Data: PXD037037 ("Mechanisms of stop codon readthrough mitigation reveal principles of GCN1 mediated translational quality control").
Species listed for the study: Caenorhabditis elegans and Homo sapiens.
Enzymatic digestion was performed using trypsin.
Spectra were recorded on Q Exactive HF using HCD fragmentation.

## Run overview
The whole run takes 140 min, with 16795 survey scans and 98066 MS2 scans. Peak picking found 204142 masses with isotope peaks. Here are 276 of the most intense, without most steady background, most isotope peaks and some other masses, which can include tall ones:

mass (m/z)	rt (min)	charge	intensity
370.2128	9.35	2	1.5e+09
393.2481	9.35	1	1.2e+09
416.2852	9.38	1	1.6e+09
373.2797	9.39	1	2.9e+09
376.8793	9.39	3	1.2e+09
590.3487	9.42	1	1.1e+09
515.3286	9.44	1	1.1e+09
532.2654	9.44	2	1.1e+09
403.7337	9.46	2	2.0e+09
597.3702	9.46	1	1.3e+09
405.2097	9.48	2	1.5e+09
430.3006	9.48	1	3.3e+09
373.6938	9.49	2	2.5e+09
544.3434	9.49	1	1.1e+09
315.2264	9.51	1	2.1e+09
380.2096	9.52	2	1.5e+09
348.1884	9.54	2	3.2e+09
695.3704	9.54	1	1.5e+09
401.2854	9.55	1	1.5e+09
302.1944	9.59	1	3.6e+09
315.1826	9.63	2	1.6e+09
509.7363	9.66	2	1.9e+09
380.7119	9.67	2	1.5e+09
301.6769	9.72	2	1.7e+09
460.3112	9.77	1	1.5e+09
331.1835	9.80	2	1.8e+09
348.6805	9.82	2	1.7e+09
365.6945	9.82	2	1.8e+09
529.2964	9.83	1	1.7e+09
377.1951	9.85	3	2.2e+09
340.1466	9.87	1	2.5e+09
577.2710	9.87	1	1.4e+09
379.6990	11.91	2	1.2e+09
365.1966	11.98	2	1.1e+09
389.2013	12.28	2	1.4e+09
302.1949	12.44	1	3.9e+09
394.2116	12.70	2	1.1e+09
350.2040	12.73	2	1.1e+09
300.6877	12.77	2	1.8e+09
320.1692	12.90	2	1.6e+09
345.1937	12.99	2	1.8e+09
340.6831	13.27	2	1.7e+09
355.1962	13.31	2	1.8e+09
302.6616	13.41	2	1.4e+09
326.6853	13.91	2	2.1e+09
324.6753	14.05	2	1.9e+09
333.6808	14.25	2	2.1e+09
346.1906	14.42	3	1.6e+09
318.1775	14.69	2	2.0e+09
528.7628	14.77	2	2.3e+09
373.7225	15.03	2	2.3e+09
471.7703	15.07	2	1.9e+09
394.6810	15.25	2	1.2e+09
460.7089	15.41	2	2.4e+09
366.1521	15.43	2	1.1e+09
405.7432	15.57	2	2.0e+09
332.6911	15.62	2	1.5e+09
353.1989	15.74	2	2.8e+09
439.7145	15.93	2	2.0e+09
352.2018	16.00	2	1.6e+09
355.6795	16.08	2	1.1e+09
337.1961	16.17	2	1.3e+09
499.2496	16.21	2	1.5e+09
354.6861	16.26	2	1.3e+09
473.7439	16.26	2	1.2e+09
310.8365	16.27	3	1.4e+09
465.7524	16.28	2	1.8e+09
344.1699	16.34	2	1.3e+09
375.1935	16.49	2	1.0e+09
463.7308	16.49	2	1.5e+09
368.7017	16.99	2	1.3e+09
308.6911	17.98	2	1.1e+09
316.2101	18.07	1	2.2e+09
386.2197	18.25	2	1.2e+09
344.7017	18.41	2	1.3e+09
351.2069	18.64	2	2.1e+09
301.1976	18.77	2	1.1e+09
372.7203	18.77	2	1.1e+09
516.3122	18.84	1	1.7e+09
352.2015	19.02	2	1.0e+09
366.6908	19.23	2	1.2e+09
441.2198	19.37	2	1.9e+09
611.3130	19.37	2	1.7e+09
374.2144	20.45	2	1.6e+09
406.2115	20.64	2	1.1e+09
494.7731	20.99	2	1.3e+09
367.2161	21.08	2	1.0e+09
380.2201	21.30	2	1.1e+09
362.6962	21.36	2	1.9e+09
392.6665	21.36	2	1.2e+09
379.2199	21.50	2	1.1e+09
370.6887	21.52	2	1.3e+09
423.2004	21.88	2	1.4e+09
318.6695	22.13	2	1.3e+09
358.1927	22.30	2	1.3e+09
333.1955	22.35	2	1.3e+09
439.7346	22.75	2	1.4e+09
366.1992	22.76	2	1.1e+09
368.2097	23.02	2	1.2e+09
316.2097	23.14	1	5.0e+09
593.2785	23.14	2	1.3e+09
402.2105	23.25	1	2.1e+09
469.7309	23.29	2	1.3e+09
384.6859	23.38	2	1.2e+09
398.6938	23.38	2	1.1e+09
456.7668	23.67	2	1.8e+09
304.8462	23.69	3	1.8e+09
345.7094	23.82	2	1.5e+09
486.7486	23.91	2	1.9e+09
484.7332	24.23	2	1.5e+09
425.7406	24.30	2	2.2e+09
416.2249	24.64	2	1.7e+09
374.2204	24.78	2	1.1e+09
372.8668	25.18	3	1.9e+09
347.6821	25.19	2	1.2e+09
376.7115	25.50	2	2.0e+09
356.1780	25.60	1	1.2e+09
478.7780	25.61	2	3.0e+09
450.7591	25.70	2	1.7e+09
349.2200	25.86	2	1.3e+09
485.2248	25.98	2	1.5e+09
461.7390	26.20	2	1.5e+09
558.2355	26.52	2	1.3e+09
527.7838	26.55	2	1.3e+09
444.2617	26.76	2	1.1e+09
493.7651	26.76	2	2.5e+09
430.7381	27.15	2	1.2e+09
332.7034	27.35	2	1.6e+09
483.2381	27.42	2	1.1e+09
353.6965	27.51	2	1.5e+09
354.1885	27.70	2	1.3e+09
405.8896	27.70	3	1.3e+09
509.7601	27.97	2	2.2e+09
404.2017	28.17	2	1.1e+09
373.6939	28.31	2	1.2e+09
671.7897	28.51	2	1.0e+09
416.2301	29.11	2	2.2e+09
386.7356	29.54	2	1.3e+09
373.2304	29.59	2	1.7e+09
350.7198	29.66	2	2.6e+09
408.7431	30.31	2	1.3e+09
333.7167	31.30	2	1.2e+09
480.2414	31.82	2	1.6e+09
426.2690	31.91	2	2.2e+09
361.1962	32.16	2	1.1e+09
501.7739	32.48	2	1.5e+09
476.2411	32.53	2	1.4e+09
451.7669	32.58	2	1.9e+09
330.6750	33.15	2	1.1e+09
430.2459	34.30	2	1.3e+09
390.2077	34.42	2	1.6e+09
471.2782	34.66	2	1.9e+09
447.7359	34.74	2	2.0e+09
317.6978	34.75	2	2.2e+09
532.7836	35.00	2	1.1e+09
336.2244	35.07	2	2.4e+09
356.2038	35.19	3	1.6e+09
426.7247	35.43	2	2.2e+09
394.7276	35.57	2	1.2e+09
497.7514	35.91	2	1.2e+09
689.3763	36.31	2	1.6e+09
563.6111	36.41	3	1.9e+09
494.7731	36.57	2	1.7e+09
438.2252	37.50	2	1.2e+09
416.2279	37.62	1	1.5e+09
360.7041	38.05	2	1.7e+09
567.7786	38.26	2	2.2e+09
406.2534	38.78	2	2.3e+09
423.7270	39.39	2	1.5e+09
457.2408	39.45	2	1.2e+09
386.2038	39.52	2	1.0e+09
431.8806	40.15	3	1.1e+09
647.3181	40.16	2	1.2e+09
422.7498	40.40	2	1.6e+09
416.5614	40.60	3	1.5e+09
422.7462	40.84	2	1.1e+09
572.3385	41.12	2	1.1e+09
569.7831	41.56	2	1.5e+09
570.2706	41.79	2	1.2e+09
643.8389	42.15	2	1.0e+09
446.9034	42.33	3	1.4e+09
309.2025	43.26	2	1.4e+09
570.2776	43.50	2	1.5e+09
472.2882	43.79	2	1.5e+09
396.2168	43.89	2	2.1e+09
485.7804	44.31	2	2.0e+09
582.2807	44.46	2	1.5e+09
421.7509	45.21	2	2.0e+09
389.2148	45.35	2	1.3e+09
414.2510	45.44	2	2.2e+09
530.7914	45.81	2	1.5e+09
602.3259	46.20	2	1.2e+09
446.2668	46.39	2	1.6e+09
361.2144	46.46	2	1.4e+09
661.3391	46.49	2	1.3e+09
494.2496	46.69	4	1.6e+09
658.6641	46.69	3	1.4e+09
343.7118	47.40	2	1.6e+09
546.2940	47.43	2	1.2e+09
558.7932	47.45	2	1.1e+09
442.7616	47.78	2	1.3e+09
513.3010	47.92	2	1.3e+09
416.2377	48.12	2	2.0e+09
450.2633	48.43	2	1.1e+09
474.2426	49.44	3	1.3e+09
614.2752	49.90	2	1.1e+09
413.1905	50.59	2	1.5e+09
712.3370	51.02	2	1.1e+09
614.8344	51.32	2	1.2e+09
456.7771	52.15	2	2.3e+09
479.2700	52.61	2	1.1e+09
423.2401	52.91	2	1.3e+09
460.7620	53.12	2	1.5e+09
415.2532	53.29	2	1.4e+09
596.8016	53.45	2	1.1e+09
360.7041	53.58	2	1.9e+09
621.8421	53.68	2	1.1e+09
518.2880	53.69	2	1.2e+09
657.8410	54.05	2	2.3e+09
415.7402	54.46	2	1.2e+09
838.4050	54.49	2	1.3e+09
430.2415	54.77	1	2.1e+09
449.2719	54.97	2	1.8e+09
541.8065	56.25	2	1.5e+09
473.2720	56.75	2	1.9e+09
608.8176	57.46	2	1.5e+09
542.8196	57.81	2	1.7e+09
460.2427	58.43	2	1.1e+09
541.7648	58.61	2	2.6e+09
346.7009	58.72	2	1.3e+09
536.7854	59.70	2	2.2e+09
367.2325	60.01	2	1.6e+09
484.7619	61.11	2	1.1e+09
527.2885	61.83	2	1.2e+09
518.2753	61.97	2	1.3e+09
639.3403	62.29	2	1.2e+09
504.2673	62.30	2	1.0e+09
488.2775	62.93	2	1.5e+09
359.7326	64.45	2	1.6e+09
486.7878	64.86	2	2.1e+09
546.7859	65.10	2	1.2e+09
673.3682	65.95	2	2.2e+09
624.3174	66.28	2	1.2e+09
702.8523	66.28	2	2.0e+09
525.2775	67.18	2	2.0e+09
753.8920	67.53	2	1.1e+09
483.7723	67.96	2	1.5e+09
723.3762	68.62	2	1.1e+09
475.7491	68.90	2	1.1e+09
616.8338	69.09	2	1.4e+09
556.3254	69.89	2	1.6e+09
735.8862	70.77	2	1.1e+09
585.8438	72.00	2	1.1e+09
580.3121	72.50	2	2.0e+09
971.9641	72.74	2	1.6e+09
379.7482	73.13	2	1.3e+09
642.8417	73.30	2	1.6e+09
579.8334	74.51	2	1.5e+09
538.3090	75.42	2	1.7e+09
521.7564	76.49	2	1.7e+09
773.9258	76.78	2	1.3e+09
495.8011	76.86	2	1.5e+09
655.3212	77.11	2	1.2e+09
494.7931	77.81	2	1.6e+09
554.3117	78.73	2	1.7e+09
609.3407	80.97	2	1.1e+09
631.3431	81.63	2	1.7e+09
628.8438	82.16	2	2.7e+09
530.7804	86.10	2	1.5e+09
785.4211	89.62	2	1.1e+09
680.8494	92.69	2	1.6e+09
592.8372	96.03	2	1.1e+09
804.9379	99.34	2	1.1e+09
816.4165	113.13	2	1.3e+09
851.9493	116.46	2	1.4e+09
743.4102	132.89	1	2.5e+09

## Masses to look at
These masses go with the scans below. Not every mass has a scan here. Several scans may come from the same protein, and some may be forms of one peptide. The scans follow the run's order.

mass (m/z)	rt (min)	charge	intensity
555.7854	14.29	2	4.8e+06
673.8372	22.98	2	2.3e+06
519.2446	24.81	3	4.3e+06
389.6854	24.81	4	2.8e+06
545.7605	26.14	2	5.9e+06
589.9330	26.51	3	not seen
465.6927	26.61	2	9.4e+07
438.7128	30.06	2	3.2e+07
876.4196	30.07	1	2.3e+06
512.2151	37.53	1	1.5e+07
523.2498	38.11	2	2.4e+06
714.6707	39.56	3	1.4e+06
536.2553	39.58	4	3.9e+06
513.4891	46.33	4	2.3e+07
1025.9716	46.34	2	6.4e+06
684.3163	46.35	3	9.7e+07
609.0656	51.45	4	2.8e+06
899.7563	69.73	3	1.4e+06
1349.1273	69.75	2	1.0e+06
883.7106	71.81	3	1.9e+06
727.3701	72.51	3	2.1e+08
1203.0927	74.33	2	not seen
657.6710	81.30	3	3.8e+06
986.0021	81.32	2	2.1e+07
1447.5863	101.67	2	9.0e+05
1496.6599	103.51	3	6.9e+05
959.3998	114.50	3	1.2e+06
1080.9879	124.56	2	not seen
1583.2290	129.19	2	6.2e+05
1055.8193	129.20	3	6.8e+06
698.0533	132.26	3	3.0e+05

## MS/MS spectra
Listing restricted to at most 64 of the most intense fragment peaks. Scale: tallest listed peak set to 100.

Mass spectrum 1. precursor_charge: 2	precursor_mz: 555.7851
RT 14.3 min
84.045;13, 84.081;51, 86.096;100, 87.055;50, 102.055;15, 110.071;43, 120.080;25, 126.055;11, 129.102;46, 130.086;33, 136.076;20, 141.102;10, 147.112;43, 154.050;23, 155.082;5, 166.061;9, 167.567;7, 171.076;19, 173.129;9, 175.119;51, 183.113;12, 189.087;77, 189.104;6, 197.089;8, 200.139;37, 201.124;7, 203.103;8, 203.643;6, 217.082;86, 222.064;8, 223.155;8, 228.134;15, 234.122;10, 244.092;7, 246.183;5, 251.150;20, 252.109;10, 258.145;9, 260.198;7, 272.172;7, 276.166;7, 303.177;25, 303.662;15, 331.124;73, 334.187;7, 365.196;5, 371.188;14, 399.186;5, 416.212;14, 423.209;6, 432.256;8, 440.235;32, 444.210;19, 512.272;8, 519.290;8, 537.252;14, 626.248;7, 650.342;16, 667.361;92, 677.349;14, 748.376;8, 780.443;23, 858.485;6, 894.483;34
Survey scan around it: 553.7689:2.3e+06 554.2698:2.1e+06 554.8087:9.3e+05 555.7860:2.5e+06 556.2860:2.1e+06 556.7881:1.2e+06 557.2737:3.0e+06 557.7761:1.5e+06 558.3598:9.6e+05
Peaks accounted for: y1 at 175.119; y2 at 303.177; y3 at 440.235; y5 at 667.361; y5++ at 334.187; y6 at 780.443; y7 at 894.483; y8++ at 512.272; b2 at 217.082; b3 at 331.124; b4 at 444.210; y3-NH3 at 423.209; y4-NH3 at 537.252; a2 at 189.087; a4 at 416.212; internal NL-CO at 200.139; internal NL at 228.134; internal EN at 244.092; internal NH at 252.109; E-H2O immonium at 84.045; L/I immonium at 86.096; N immonium at 87.055; E immonium at 102.055; H immonium at 110.071
First choice: SENLINHQR (prob. 99%)
From: Zinc finger protein 184 (ZNF184, Q99676, Homo sapiens)

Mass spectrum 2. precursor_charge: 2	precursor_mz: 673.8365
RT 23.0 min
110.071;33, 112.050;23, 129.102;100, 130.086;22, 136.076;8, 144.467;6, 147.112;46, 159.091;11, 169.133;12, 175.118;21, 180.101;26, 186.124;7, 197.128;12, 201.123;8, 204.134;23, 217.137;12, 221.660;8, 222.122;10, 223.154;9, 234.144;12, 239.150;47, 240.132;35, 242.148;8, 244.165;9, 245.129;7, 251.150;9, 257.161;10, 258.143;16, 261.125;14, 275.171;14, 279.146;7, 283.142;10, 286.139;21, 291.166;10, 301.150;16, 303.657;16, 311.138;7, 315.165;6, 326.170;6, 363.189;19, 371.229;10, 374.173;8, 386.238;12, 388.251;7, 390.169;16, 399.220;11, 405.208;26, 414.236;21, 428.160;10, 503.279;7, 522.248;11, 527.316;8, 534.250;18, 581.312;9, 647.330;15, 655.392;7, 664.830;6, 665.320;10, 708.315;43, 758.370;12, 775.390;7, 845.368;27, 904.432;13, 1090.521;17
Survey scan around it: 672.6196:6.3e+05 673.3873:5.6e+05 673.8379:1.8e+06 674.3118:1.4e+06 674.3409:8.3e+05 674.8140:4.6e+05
Peaks accounted for: y1 at 147.112; y2 at 234.144; y4 at 405.208; y5 at 534.250; y6 at 647.330; y7 at 775.390; y8 at 904.432; y9 at 1090.521; b2 at 257.161; y1-H2O at 129.102; y1-NH3 at 130.086; y6-H2O++ at 315.165; y7-NH3 at 758.370; b2-H2O at 239.150; b2-NH3 at 240.132; prec-H2O++ at 664.830; prec-NH3++ at 665.320; W immonium at 159.091
First choice: QKWEQIEGNSK (prob. 99%)
From: Polypeptide N-acetylgalactosaminyltransferase 2 (GALNT2, Q10471, Homo sapiens)

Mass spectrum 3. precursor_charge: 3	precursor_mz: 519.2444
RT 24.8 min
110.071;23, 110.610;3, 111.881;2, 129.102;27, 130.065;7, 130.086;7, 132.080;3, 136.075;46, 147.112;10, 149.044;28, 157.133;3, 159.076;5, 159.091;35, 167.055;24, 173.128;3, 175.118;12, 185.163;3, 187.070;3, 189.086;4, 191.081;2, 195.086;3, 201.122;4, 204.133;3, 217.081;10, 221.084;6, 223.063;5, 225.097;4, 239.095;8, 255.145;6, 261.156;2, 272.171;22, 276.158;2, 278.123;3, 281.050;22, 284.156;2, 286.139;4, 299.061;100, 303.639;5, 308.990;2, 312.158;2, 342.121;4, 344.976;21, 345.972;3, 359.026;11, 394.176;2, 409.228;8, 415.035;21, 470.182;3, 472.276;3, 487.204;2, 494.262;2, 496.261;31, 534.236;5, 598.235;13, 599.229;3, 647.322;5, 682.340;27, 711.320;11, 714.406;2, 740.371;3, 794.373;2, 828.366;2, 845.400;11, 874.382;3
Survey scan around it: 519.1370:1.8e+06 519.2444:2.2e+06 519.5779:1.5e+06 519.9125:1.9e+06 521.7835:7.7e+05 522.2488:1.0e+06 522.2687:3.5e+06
Peaks accounted for: y1 at 175.118; y2 at 272.171; y3 at 409.228; y4 at 496.261; y5 at 682.340; y6 at 845.400; b3 at 342.121; b4 at 470.182; b5 at 598.235; b6 at 711.320; b7 at 874.382; y2-NH3 at 255.145; y6-NH3 at 828.366; b3-CH4SO at 278.123; b5-CH4SO at 534.236; b6-CH4SO at 647.322; H immonium at 110.071; Y immonium at 136.075; W immonium at 159.091
First choice: M[Oxidation]GHQQLYWSHPR (prob. 99%)
From: Small ribosomal subunit protein uS14 (RPS29, P62273, Homo sapiens)

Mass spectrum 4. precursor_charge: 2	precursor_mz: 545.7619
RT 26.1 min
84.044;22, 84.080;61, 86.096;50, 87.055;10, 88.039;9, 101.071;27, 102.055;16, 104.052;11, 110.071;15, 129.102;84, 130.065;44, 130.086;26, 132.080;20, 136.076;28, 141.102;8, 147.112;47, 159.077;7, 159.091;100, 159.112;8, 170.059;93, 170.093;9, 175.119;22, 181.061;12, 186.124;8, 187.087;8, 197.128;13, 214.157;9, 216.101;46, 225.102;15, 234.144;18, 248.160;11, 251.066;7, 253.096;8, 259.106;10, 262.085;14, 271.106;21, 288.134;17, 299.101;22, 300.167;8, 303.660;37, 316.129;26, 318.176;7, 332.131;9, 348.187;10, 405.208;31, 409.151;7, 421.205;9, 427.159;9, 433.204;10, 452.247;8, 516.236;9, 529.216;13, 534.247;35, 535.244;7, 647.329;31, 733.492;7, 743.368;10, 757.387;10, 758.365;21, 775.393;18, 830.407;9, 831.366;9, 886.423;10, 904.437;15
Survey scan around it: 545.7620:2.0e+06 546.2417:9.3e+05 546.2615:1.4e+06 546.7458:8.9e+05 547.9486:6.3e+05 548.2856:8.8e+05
Relative to scan 2, this peptide measures about 256.15 Da lighter. Shared peaks include that scan's y1, y2, y4, y5, y6, y7 and y8.
Peaks accounted for: y1 at 147.112; y2 at 234.144; y3 at 348.187; y4 at 405.208; y5 at 534.247; y6 at 647.329; y7 at 775.393; y8 at 904.437; b2 at 316.129; y1-H2O at 129.102; y1-NH3 at 130.086; y5-H2O at 516.236; y7-H2O at 757.387; y7-NH3 at 758.365; y8-H2O at 886.423; b3-NH3 at 427.159; a2 at 288.134; E-H2O immonium at 84.044; K-NH3 immonium at 84.080; L/I immonium at 86.096; N immonium at 87.055; Q immonium at 101.071; E immonium at 102.055; W immonium at 159.091
First choice: WEQIEGNSK (prob. 99%)
From: Polypeptide N-acetylgalactosaminyltransferase 2 (GALNT2, Q10471, Homo sapiens)

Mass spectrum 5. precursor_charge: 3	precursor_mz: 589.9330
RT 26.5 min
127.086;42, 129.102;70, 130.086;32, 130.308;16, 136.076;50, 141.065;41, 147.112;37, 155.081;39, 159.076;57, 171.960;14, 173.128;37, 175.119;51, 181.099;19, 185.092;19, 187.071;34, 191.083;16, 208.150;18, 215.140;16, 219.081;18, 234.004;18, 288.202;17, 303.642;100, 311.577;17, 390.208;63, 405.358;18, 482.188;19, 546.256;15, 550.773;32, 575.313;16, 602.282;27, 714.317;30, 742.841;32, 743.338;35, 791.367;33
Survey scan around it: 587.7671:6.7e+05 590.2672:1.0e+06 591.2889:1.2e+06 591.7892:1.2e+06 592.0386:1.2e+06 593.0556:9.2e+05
Peaks accounted for: y1 at 175.119; y4 at 390.208; y6 at 602.282; y11++ at 550.773; y14++ at 714.317; y15++ at 742.841; y16++ at 791.367; b2 at 187.071; a2 at 159.076; internal PGPN[Deamidated]D at 482.188; y15++ M+1 at 743.338
First choice: GEPGPN[Deamidated]DVRGGEPDGSAR (prob. 80%)
From: La-related protein 1 (LARP1, Q6PKG0, Homo sapiens), if the peptide is right

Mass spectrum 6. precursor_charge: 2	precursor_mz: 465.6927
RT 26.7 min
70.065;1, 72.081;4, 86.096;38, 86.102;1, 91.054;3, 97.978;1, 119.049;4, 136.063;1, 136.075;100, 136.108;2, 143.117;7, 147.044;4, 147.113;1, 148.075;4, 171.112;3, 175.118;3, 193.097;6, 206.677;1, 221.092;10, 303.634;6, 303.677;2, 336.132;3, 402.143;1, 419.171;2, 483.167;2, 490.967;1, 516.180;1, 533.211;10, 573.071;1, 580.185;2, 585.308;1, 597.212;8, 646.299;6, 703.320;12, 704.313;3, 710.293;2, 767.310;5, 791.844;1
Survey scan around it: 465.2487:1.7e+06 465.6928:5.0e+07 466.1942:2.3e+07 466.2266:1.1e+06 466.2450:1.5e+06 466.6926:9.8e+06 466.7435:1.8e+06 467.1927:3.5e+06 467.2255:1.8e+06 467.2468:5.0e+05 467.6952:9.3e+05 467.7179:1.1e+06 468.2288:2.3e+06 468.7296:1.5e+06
Peaks accounted for: y1 at 175.118; y4 at 597.212; y5 at 710.293; y6 at 767.310; b2 at 221.092; y4-CH4SO at 533.211; y4-NH3 at 580.185; y5-CH4SO at 646.299; y6-CH4SO at 703.320; a2 at 193.097; internal GL-CO at 143.117; internal GL at 171.112; L/I immonium at 86.096; Y immonium at 136.075
First choice: YGLN[Deamidated]M[Oxidation]C[Carbamidomethyl]R (prob. 60%)
From: Small ribosomal subunit protein uS14 (RPS29, P62273, Homo sapiens), if the peptide is right

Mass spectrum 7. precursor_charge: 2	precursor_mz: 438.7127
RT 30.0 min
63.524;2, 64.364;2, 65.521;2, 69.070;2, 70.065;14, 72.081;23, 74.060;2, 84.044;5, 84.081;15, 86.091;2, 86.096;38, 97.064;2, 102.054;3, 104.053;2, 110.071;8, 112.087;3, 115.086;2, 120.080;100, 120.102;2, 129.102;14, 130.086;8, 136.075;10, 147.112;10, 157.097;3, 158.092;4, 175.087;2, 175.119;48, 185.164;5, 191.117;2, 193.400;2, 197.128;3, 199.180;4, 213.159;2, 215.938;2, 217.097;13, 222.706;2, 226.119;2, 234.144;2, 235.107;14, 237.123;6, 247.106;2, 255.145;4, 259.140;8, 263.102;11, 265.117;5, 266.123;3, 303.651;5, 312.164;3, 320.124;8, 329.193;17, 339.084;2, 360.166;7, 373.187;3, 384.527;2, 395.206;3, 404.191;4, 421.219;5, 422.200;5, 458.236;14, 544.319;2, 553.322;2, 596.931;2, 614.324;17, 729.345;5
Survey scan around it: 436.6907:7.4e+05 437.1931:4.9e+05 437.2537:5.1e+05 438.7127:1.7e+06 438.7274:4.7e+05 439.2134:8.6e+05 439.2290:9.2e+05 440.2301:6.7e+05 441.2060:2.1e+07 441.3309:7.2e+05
Peaks accounted for: y1 at 175.119; y3 at 329.193; y4 at 458.236; y6 at 614.324; y7 at 729.345; b2 at 263.102; b3 at 320.124; y1-NH3 at 158.092; y2-NH3 at 255.145; y3-NH3 at 312.164; a2 at 235.107; internal GV-CO at 129.102; internal GV at 157.097; P immonium at 70.065; V immonium at 72.081; E-H2O immonium at 84.044; E immonium at 102.054; R-NH3 immonium at 112.087; F immonium at 120.080
First choice: FDGVEGPR (prob. 99%)
From: La-related protein 1 (LARP1, Q6PKG0, Homo sapiens)

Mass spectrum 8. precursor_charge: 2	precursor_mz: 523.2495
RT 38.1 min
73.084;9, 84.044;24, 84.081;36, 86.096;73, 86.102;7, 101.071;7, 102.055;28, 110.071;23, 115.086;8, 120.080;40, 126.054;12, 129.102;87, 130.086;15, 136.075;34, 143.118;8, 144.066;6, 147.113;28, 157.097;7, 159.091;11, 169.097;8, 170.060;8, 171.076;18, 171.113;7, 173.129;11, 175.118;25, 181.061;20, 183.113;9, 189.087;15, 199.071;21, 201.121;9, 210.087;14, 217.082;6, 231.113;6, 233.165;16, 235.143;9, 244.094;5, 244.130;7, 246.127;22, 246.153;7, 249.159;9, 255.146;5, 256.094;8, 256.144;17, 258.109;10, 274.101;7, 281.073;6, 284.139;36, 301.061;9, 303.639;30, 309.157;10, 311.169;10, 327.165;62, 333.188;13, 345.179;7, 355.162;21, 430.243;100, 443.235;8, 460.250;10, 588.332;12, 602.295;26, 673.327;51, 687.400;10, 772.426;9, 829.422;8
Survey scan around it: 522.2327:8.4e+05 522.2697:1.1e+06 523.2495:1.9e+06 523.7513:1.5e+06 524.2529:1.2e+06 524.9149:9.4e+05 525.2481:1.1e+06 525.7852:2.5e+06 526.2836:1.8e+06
Peaks accounted for: y1 at 147.113; y2 at 333.188; y3 at 430.243; y5 at 602.295; y6 at 673.327; y8 at 829.422; b2 at 217.082; b3 at 274.101; y1-H2O at 129.102; y1-NH3 at 130.086; b2-H2O at 199.071; b3-H2O at 256.094; b4-H2O at 355.162; a1 at 102.055; a2 at 189.087; internal AGD at 244.094; internal SGV at 244.130; E-H2O immonium at 84.044; K-NH3 immonium at 84.081; W immonium at 159.091
First choice: ESGVAGDPWK (prob. 99%)
From: Lysine-rich nucleolar protein 1 (KNOP1, Q1ED39, Homo sapiens)

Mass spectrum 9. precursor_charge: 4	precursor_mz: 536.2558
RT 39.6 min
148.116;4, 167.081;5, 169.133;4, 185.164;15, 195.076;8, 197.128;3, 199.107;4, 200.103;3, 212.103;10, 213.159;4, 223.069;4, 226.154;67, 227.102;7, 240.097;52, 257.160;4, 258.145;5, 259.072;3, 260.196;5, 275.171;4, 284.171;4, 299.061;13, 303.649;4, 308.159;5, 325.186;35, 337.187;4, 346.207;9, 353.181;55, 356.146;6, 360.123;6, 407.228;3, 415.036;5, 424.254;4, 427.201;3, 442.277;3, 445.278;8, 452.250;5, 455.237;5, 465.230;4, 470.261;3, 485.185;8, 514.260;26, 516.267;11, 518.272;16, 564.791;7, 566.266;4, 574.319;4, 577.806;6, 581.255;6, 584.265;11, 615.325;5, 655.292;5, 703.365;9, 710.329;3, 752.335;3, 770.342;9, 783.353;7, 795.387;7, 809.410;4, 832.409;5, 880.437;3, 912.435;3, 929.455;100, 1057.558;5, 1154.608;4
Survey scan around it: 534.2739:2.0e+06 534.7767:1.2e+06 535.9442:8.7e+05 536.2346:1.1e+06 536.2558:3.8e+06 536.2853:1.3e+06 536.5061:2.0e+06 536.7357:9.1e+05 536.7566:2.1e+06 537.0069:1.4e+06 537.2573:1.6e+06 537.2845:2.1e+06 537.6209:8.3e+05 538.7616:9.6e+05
Peaks accounted for: y2 at 284.171; y4 at 455.237; y7 at 770.342; b4 at 514.260; b8++ at 516.267; b9++ at 564.791; y5-H2O at 566.266; y7-H2O at 752.335
First choice: RLEDFRVDPPM[Oxidation]GEEGNHK (prob. 90%)
From: La-related protein 1 (LARP1, Q6PKG0, Homo sapiens)

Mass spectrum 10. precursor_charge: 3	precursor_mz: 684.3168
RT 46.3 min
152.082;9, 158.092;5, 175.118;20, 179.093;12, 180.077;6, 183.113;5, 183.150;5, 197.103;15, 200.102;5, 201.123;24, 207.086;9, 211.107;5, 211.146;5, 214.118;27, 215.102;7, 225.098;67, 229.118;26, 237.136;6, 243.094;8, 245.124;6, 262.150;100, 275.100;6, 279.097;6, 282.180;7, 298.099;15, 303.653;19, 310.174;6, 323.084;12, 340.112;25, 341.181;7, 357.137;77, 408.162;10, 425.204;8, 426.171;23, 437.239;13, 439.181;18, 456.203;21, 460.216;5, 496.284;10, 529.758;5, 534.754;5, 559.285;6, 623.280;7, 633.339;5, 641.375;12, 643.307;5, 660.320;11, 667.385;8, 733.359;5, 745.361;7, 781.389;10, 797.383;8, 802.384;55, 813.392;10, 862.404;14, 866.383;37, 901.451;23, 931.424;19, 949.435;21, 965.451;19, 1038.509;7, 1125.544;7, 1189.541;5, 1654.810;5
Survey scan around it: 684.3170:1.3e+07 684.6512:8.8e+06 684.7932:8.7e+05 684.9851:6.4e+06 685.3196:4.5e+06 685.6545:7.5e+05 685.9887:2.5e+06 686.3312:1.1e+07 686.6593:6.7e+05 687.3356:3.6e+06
Peaks accounted for: y1 at 175.118; y2 at 262.150; y5 at 623.280; y7 at 866.383; y8 at 965.451; y10 at 1189.541; y14++ at 813.392; b2 at 225.098; b4 at 426.171; b7 at 733.359; b8 at 862.404; b9 at 949.435; y1-NH3 at 158.092; y2-NH3 at 245.124; y4-CH4SO at 460.216; y5-CH4SO at 559.285; y6-CH4SO at 745.361; y7-CH4SO at 802.384; y8-CH4SO at 901.451; y9-CH4SO at 1038.509; y10-CH4SO at 1125.544; y14-CH4SO++ at 781.389; b2-H2O at 207.086; b4-H2O at 408.162; b9-H2O at 931.424; a2 at 197.103; internal PL-CO at 183.150; internal PL at 211.146; internal HV at 237.136; internal PPLE at 437.239
First choice: HSSNPPLESHVGWVM[Oxidation]DSR (prob. 99%)
From: La-related protein 1 (LARP1, Q6PKG0, Homo sapiens)

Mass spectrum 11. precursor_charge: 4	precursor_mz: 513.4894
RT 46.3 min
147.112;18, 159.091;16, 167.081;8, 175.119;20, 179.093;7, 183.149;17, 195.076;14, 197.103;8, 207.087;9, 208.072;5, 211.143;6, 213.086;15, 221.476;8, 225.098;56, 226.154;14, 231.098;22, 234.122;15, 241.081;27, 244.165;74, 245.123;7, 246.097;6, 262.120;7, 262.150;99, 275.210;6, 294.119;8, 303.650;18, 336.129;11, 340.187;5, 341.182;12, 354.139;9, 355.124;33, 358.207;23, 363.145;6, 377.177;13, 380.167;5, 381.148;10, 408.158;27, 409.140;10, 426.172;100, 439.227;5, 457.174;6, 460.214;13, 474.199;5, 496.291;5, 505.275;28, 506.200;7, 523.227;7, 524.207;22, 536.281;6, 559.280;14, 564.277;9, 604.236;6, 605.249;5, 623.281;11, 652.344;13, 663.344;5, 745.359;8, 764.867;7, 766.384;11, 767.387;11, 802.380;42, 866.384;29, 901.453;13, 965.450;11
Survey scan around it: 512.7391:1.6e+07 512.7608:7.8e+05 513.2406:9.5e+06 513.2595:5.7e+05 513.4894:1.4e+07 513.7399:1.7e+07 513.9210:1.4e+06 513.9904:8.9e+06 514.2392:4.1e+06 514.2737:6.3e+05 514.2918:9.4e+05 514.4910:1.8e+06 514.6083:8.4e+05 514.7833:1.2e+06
The same neutral mass as scan 10, at another charge and at about the same time. The peaks in common include that scan's b2, b4, y1, y2, y5, y7 and y8.
Peaks accounted for: y1 at 175.119; y2 at 262.150; y3 at 377.177; y4 at 524.207; y5 at 623.281; y7 at 866.384; y8 at 965.450; y13++ at 764.867; b2 at 225.098; b4 at 426.172; b5 at 523.227; b5++ at 262.120; y2-NH3 at 245.123; y4-CH4SO at 460.214; y5-CH4SO at 559.280; y6-CH4SO at 745.359; y7-CH4SO at 802.380; y8-CH4SO at 901.453; b2-H2O at 207.087; b3-H2O at 294.119; b4-H2O at 408.158; b4-NH3 at 409.140; b5-NH3 at 506.200; a2 at 197.103; internal PL-CO at 183.149; internal PL at 211.143; internal ESH-H2O at 336.129; internal PLE at 340.187; internal ESH at 354.139; internal PLESH at 564.277; internal PLESHV at 663.344; W immonium at 159.091
First choice: HSSNPPLESHVGWVM[Oxidation]DSR (prob. 99%)
From: La-related protein 1 (LARP1, Q6PKG0, Homo sapiens)
Looks chimeric with: EENFFNPK (2+), giving y1 at 147.112; y2 at 244.165; y3 at 358.207; y4 at 505.275; y5 at 652.344; y6 at 766.384

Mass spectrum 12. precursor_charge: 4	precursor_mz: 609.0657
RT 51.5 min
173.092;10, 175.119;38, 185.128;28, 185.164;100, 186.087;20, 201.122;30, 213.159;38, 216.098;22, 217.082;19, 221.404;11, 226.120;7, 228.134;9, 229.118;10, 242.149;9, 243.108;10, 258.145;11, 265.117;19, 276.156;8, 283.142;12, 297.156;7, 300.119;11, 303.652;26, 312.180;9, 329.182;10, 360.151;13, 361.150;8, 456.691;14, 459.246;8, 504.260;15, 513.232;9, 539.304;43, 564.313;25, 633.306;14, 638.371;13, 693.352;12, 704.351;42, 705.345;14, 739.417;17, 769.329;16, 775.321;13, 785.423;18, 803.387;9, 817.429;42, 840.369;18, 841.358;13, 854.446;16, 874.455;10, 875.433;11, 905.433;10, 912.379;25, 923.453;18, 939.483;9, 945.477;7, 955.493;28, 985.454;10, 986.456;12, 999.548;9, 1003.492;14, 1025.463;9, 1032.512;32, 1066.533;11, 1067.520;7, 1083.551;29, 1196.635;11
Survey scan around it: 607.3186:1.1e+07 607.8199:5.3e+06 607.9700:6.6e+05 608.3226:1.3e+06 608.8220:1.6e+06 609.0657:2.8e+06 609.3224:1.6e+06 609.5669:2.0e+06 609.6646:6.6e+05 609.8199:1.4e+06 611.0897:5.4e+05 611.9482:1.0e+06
Peaks accounted for: y1 at 175.119; y2 at 312.180; y4 at 539.304; y5 at 638.371; y6 at 739.417; y7 at 854.446; y8 at 955.493; y9 at 1083.551; y10 at 1196.635; b2 at 213.159; y9-NH3 at 1066.533; a2 at 185.164
First choice: VLATEDRSDHLIQTDTVNLHR (prob. 99%)
From: Ras-related protein Rab-9A (RAB9A, P51151, Homo sapiens)

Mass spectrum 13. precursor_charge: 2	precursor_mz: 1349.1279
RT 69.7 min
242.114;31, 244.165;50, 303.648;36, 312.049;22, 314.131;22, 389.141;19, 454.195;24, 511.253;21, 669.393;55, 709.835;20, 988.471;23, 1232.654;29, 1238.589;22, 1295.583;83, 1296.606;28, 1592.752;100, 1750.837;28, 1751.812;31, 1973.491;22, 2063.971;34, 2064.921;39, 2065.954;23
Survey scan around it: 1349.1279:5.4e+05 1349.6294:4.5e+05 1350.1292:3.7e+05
Peaks accounted for: none
First choice: none found

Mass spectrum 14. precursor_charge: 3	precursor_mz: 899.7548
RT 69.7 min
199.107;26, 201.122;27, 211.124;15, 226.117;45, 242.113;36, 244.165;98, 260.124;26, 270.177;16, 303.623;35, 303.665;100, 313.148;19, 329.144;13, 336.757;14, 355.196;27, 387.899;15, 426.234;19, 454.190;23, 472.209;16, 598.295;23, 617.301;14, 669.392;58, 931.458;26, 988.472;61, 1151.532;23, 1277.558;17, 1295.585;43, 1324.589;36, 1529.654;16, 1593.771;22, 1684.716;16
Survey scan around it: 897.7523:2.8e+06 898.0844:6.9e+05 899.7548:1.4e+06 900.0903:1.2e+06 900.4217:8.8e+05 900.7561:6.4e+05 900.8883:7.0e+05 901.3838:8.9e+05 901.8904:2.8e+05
Peaks accounted for: none
First choice: not identified

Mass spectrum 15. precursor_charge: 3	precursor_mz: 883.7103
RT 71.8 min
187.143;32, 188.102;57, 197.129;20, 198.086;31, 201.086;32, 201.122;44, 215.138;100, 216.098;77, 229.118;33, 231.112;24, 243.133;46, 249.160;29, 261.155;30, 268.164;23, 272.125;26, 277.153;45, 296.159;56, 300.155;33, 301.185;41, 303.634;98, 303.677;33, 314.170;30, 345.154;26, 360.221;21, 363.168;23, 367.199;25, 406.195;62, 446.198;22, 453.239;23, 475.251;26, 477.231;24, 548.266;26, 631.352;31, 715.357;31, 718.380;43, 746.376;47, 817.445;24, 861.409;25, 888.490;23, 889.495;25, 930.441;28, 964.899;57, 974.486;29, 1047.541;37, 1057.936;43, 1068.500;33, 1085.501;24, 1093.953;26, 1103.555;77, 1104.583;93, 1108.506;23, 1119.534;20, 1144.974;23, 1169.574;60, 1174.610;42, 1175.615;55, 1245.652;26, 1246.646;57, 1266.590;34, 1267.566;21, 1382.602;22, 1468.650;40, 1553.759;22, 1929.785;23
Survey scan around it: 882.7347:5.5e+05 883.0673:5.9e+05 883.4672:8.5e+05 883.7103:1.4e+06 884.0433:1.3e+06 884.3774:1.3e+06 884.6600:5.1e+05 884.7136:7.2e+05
Peaks accounted for: y2 at 261.155; y3 at 360.221; y4 at 475.251; y5 at 631.352; y6 at 746.376; y7 at 861.409; y8 at 974.486; y10 at 1266.590; y12 at 1468.650; y16++ at 964.899; y17++ at 1057.936; b2 at 216.098; b3 at 363.168; y9-H2O at 1085.501; b2-H2O at 198.086; b3-H2O at 345.154; b4-H2O at 446.198; a2 at 188.102; internal YEI at 406.195
First choice: NTFTAWSDEESDYEIDDRDVNK (prob. 99%)
From: La-related protein 1 (LARP1, Q6PKG0, Homo sapiens)

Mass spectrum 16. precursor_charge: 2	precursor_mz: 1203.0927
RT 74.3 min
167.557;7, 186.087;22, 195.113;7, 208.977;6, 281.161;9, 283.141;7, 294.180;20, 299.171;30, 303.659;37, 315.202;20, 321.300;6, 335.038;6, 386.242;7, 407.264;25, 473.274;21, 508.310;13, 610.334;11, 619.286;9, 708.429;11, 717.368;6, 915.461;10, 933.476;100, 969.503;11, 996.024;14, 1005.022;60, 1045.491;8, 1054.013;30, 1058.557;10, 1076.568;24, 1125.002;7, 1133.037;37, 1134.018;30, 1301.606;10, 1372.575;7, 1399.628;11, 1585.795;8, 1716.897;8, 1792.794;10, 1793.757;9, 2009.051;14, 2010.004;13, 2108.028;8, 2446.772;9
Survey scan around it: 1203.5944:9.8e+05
Peaks accounted for: y3 at 315.202; y4 at 386.242; y5 at 473.274; y6 at 610.334; y9 at 933.476; y13 at 1399.628; y19 at 2010.004; y20++ at 1054.013; b2 at 186.087; b3 at 299.171; y9-H2O at 915.461; y13-H3PO4 at 1301.606; y20-H3PO4 at 2009.051; y20-H3PO4++ at 1005.022; y20-NH3++ at 1045.491; b3-H2O at 281.161; internal PP at 195.113; internal PPV at 294.180; internal LPPV at 407.264; internal PPVLT at 508.310; internal PPEHSA at 619.286
First choice: NALPPVLTTVNGQS[Phospho]PPEHSAPAK (prob. 85%)
From: La-related protein 1 (LARP1, Q6PKG0, Homo sapiens)

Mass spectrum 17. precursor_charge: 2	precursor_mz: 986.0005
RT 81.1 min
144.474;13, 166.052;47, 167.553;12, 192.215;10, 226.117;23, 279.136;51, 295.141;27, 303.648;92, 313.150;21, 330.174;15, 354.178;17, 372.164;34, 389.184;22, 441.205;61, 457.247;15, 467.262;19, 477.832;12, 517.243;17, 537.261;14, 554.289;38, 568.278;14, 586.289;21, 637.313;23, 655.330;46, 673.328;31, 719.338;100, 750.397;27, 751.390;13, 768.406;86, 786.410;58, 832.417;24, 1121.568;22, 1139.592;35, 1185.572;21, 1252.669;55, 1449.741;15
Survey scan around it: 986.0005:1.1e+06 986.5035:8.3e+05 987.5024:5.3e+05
Peaks accounted for: y1 at 166.052; y2 at 279.136; y6 at 719.338; y7 at 832.417; y10 at 1185.572; b3 at 372.164; b5 at 586.289; b6 at 673.328; b7 at 786.410; b10 at 1139.592; b11 at 1252.669; y3-H2O at 389.184; y4-H2O at 517.243; b5-H2O at 568.278; b7-H2O at 768.406; b10-H2O at 1121.568; internal PQ at 226.117; internal PSQ-H2O at 295.141; internal PSQ at 313.150; internal PQQ at 354.178; internal PSQQ at 441.205; internal LPQQ at 467.262; internal PSQQL at 554.289
First choice: FSHLTSLPQQLPSQQLM[Oxidation] (prob. 99%)
From: La-related protein 1 (LARP1, Q6PKG0, Homo sapiens)

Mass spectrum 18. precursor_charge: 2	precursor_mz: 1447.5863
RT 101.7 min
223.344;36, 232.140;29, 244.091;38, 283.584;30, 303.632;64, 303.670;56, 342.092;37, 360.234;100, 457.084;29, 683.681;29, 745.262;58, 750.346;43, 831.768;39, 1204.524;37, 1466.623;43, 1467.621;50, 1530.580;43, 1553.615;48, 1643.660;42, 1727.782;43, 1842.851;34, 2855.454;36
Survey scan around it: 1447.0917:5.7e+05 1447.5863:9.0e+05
Peaks accounted for: y3 at 360.234; y6 at 750.346; b2 at 244.091; b6 at 745.262; y10-CH4SO at 1204.524; y12-CH4SO at 1466.623; b3-NH3 at 342.092; y12-CH4SO M+1 at 1467.621
First choice: DQDEQEELDFLFDEEMEQM[Oxidation]DGRK via the M+2 peak (prob. 30%) / DQDEQEELDFLFDEEM[Oxidation]EQMDGRK via the M+2 peak (prob. 20%) / DQDEQEELDFLFDEEMEQ[Deamidated]M[Oxidation]DGRK via the M+1 peak (prob. 10%)
From: La-related protein 1 (LARP1, Q6PKG0, Homo sapiens), if the peptide is right

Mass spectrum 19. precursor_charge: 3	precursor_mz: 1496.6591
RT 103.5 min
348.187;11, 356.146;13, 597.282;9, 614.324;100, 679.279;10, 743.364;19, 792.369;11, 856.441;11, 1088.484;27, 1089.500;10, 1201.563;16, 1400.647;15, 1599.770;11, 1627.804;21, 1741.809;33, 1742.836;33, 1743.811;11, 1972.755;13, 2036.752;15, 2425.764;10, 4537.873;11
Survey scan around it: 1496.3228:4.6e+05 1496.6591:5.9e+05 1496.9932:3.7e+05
Peaks accounted for: y5 at 614.324; y6 at 743.364; y7 at 856.441; y17 at 2036.752; b10 at 1088.484; b11 at 1201.563; b13 at 1400.647; b15 at 1627.804; b16 at 1741.809; internal PEEIQ at 597.282
First choice: SDASREELAELAQQVNPEEIQLGEDEDEDEM[Oxidation]DLEPNEVR via the M+1 peak (prob. 45%) / SDASREELAELAQQVN[Deamidated]PEEIQLGEDEDEDEM[Oxidation]DLEPNEVR (prob. 10%)
From: Pre-mRNA-splicing factor SYF1 (XAB2, Q9HCS7, Homo sapiens), if the peptide is right

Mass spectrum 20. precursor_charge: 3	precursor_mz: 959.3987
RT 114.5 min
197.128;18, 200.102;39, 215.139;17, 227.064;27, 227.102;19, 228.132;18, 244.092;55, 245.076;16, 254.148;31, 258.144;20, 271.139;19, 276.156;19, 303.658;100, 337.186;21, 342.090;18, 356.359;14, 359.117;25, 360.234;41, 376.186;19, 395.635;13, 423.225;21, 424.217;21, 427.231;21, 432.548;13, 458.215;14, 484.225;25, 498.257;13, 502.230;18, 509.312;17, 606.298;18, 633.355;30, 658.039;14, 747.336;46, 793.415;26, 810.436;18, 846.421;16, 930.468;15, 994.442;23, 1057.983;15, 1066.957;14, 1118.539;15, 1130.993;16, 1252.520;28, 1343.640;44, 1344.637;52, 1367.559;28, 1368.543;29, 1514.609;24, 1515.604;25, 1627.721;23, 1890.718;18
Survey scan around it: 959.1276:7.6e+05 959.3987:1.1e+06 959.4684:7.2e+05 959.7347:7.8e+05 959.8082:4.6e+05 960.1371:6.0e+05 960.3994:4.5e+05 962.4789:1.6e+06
Peaks accounted for: y3 at 360.234; y5 at 606.298; y5++ at 303.658; y8 at 994.442; y10 at 1252.520; y11 at 1367.559; y12 at 1514.609; y13 at 1627.721; y18++ at 1130.993; b2 at 244.092; b3 at 359.117; b2-NH3 at 227.064; b3-NH3 at 342.090; internal LDF at 376.186; y12 M+1 at 1515.604
First choice: DQDEQEELDFLFDEEMEQMDGRK (prob. 90%)
From: La-related protein 1 (LARP1, Q6PKG0, Homo sapiens)

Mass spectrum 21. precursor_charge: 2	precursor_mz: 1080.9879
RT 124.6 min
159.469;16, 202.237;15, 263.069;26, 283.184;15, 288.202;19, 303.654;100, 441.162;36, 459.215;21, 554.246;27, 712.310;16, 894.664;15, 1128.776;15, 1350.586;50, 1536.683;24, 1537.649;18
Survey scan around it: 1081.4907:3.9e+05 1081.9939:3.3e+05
Peaks accounted for: y2 at 288.202; y10 at 1350.586; y12 at 1536.683; b4 at 441.162; b5 at 554.246; b7 at 712.310
First choice: [Gln->pyro-Glu]-QVDDLASVWC[Carbamidomethyl]QC[Carbamidomethyl]GELELR (prob. 90%)
From: Pre-mRNA-splicing factor SYF1 (XAB2, Q9HCS7, Homo sapiens)

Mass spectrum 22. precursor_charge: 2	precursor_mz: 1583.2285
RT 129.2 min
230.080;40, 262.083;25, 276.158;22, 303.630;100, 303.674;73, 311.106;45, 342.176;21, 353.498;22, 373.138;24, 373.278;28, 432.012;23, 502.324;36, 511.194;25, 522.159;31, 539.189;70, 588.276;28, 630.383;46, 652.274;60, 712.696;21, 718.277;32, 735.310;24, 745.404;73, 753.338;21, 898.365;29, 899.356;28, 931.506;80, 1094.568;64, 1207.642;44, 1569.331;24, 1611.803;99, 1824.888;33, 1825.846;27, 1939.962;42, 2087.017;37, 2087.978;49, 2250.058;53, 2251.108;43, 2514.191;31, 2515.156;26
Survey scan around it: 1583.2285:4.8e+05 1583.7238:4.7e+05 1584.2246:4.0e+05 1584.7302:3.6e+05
Peaks accounted for: y3 at 373.278; y4 at 502.324; y5 at 630.383; y6 at 745.404; y8 at 931.506; y9 at 1094.568; y10 at 1207.642; y14 at 1611.803; y16 at 1824.888; y17 at 1939.962; y18 at 2087.017; y19 at 2250.058; y21 at 2514.191; b2 at 311.106; b4 at 539.189; b5 at 652.274; b4-NH3 at 522.159; b5-CH4SO at 588.276; b6-H2O at 735.310; b7-H2O at 898.365; b7-NH3 at 899.356; a4 at 511.194; internal M[Oxidation]N at 262.083; internal NNI at 342.176
First choice: YM[Oxidation]NNITYYFDNVSSTELYSVDQELLK (prob. 99%)
From: La-related protein 1 (LARP1, Q6PKG0, Homo sapiens)

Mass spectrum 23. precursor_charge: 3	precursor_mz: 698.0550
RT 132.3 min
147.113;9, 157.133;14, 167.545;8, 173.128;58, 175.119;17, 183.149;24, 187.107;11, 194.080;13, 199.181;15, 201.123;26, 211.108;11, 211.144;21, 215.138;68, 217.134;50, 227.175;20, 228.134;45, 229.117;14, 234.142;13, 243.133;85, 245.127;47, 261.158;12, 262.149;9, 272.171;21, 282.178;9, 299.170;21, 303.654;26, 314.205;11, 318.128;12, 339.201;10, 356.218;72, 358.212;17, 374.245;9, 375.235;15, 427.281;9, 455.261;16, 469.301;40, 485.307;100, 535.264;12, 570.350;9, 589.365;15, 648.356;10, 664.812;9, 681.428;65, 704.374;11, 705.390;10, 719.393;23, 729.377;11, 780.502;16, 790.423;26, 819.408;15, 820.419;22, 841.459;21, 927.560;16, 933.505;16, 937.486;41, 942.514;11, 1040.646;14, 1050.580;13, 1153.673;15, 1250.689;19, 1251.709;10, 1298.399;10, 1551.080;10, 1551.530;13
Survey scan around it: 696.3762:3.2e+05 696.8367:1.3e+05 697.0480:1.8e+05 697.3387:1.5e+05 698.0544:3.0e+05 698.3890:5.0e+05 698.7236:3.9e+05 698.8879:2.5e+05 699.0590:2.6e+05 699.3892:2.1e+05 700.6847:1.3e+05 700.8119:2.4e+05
Peaks accounted for: y1 at 147.113; y2 at 234.142; y4 at 535.264; y5 at 648.356; y6 at 719.393; y7 at 790.423; y8 at 937.486; y9 at 1050.580; y11 at 1250.689; b2 at 228.134; b3 at 299.170; b7 at 729.377; b2-NH3 at 211.108
First choice: VQALTTDISLIFAALK[Carboxymethyl]DSK (prob. 70%)
From: La-related protein 1 (LARP1, Q6PKG0, Homo sapiens), if the peptide is right

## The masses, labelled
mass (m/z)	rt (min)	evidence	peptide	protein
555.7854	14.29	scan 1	SENLINHQR	ZNF184
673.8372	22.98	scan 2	QKWEQIEGNSK	GALNT2
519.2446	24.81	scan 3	M[Oxidation]GHQQLYWSHPR	RPS29
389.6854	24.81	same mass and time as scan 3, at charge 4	M[Oxidation]GHQQLYWSHPR	RPS29
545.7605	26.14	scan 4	WEQIEGNSK	GALNT2
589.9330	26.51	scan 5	GEPGPN[Deamidated]DVRGGEPDGSAR (uncertain)	LARP1, if the peptide is right
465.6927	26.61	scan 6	YGLN[Deamidated]M[Oxidation]C[Carbamidomethyl]R (uncertain)	RPS29, if the peptide is right
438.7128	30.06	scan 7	FDGVEGPR	LARP1
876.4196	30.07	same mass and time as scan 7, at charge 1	FDGVEGPR	LARP1
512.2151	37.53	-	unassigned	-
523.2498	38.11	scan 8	ESGVAGDPWK	KNOP1
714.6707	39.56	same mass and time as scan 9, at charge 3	RLEDFRVDPPM[Oxidation]GEEGNHK	LARP1
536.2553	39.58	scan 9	RLEDFRVDPPM[Oxidation]GEEGNHK	LARP1
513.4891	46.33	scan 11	HSSNPPLESHVGWVM[Oxidation]DSR	LARP1
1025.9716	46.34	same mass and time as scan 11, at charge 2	HSSNPPLESHVGWVM[Oxidation]DSR	LARP1
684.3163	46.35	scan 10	HSSNPPLESHVGWVM[Oxidation]DSR	LARP1
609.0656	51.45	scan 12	VLATEDRSDHLIQTDTVNLHR	RAB9A
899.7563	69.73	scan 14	unassigned	-
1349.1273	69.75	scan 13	unassigned	-
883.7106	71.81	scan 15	NTFTAWSDEESDYEIDDRDVNK	LARP1
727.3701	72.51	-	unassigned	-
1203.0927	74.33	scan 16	NALPPVLTTVNGQS[Phospho]PPEHSAPAK	LARP1
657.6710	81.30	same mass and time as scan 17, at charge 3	FSHLTSLPQQLPSQQLM[Oxidation]	LARP1
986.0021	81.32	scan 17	FSHLTSLPQQLPSQQLM[Oxidation]	LARP1
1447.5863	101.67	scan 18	DQDEQEELDFLFDEEMEQM[Oxidation]DGRK via the M+2 peak (only a guess)	LARP1, if the peptide is right
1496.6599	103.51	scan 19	SDASREELAELAQQVNPEEIQLGEDEDEDEM[Oxidation]DLEPNEVR via the M+1 peak (only a guess)	XAB2, if the peptide is right
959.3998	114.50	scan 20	DQDEQEELDFLFDEEMEQMDGRK	LARP1
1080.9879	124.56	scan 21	[Gln->pyro-Glu]-QVDDLASVWC[Carbamidomethyl]QC[Carbamidomethyl]GELELR	XAB2
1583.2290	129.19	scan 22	YM[Oxidation]NNITYYFDNVSSTELYSVDQELLK	LARP1
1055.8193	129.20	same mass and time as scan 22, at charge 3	YM[Oxidation]NNITYYFDNVSSTELYSVDQELLK	LARP1
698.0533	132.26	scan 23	VQALTTDISLIFAALK[Carboxymethyl]DSK (uncertain)	LARP1, if the peptide is right

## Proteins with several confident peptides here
- Scans 2 and 4: 2 peptides of Polypeptide N-acetylgalactosaminyltransferase 2 (GALNT2, Q10471, Homo sapiens). These scans cover residues 520-530 of its 571 residues.
- Scans 7, 9, 10, 11, 15, 16, 17, 20 and 22: 8 peptides of La-related protein 1 (LARP1, Q6PKG0, Homo sapiens). These scans cover residues 130-152, 368-375, 379-404, 579-595, 598-642, 822-839 and 1020-1037 of its 1096 residues. Scans 5, 18 and 23 may belong here too.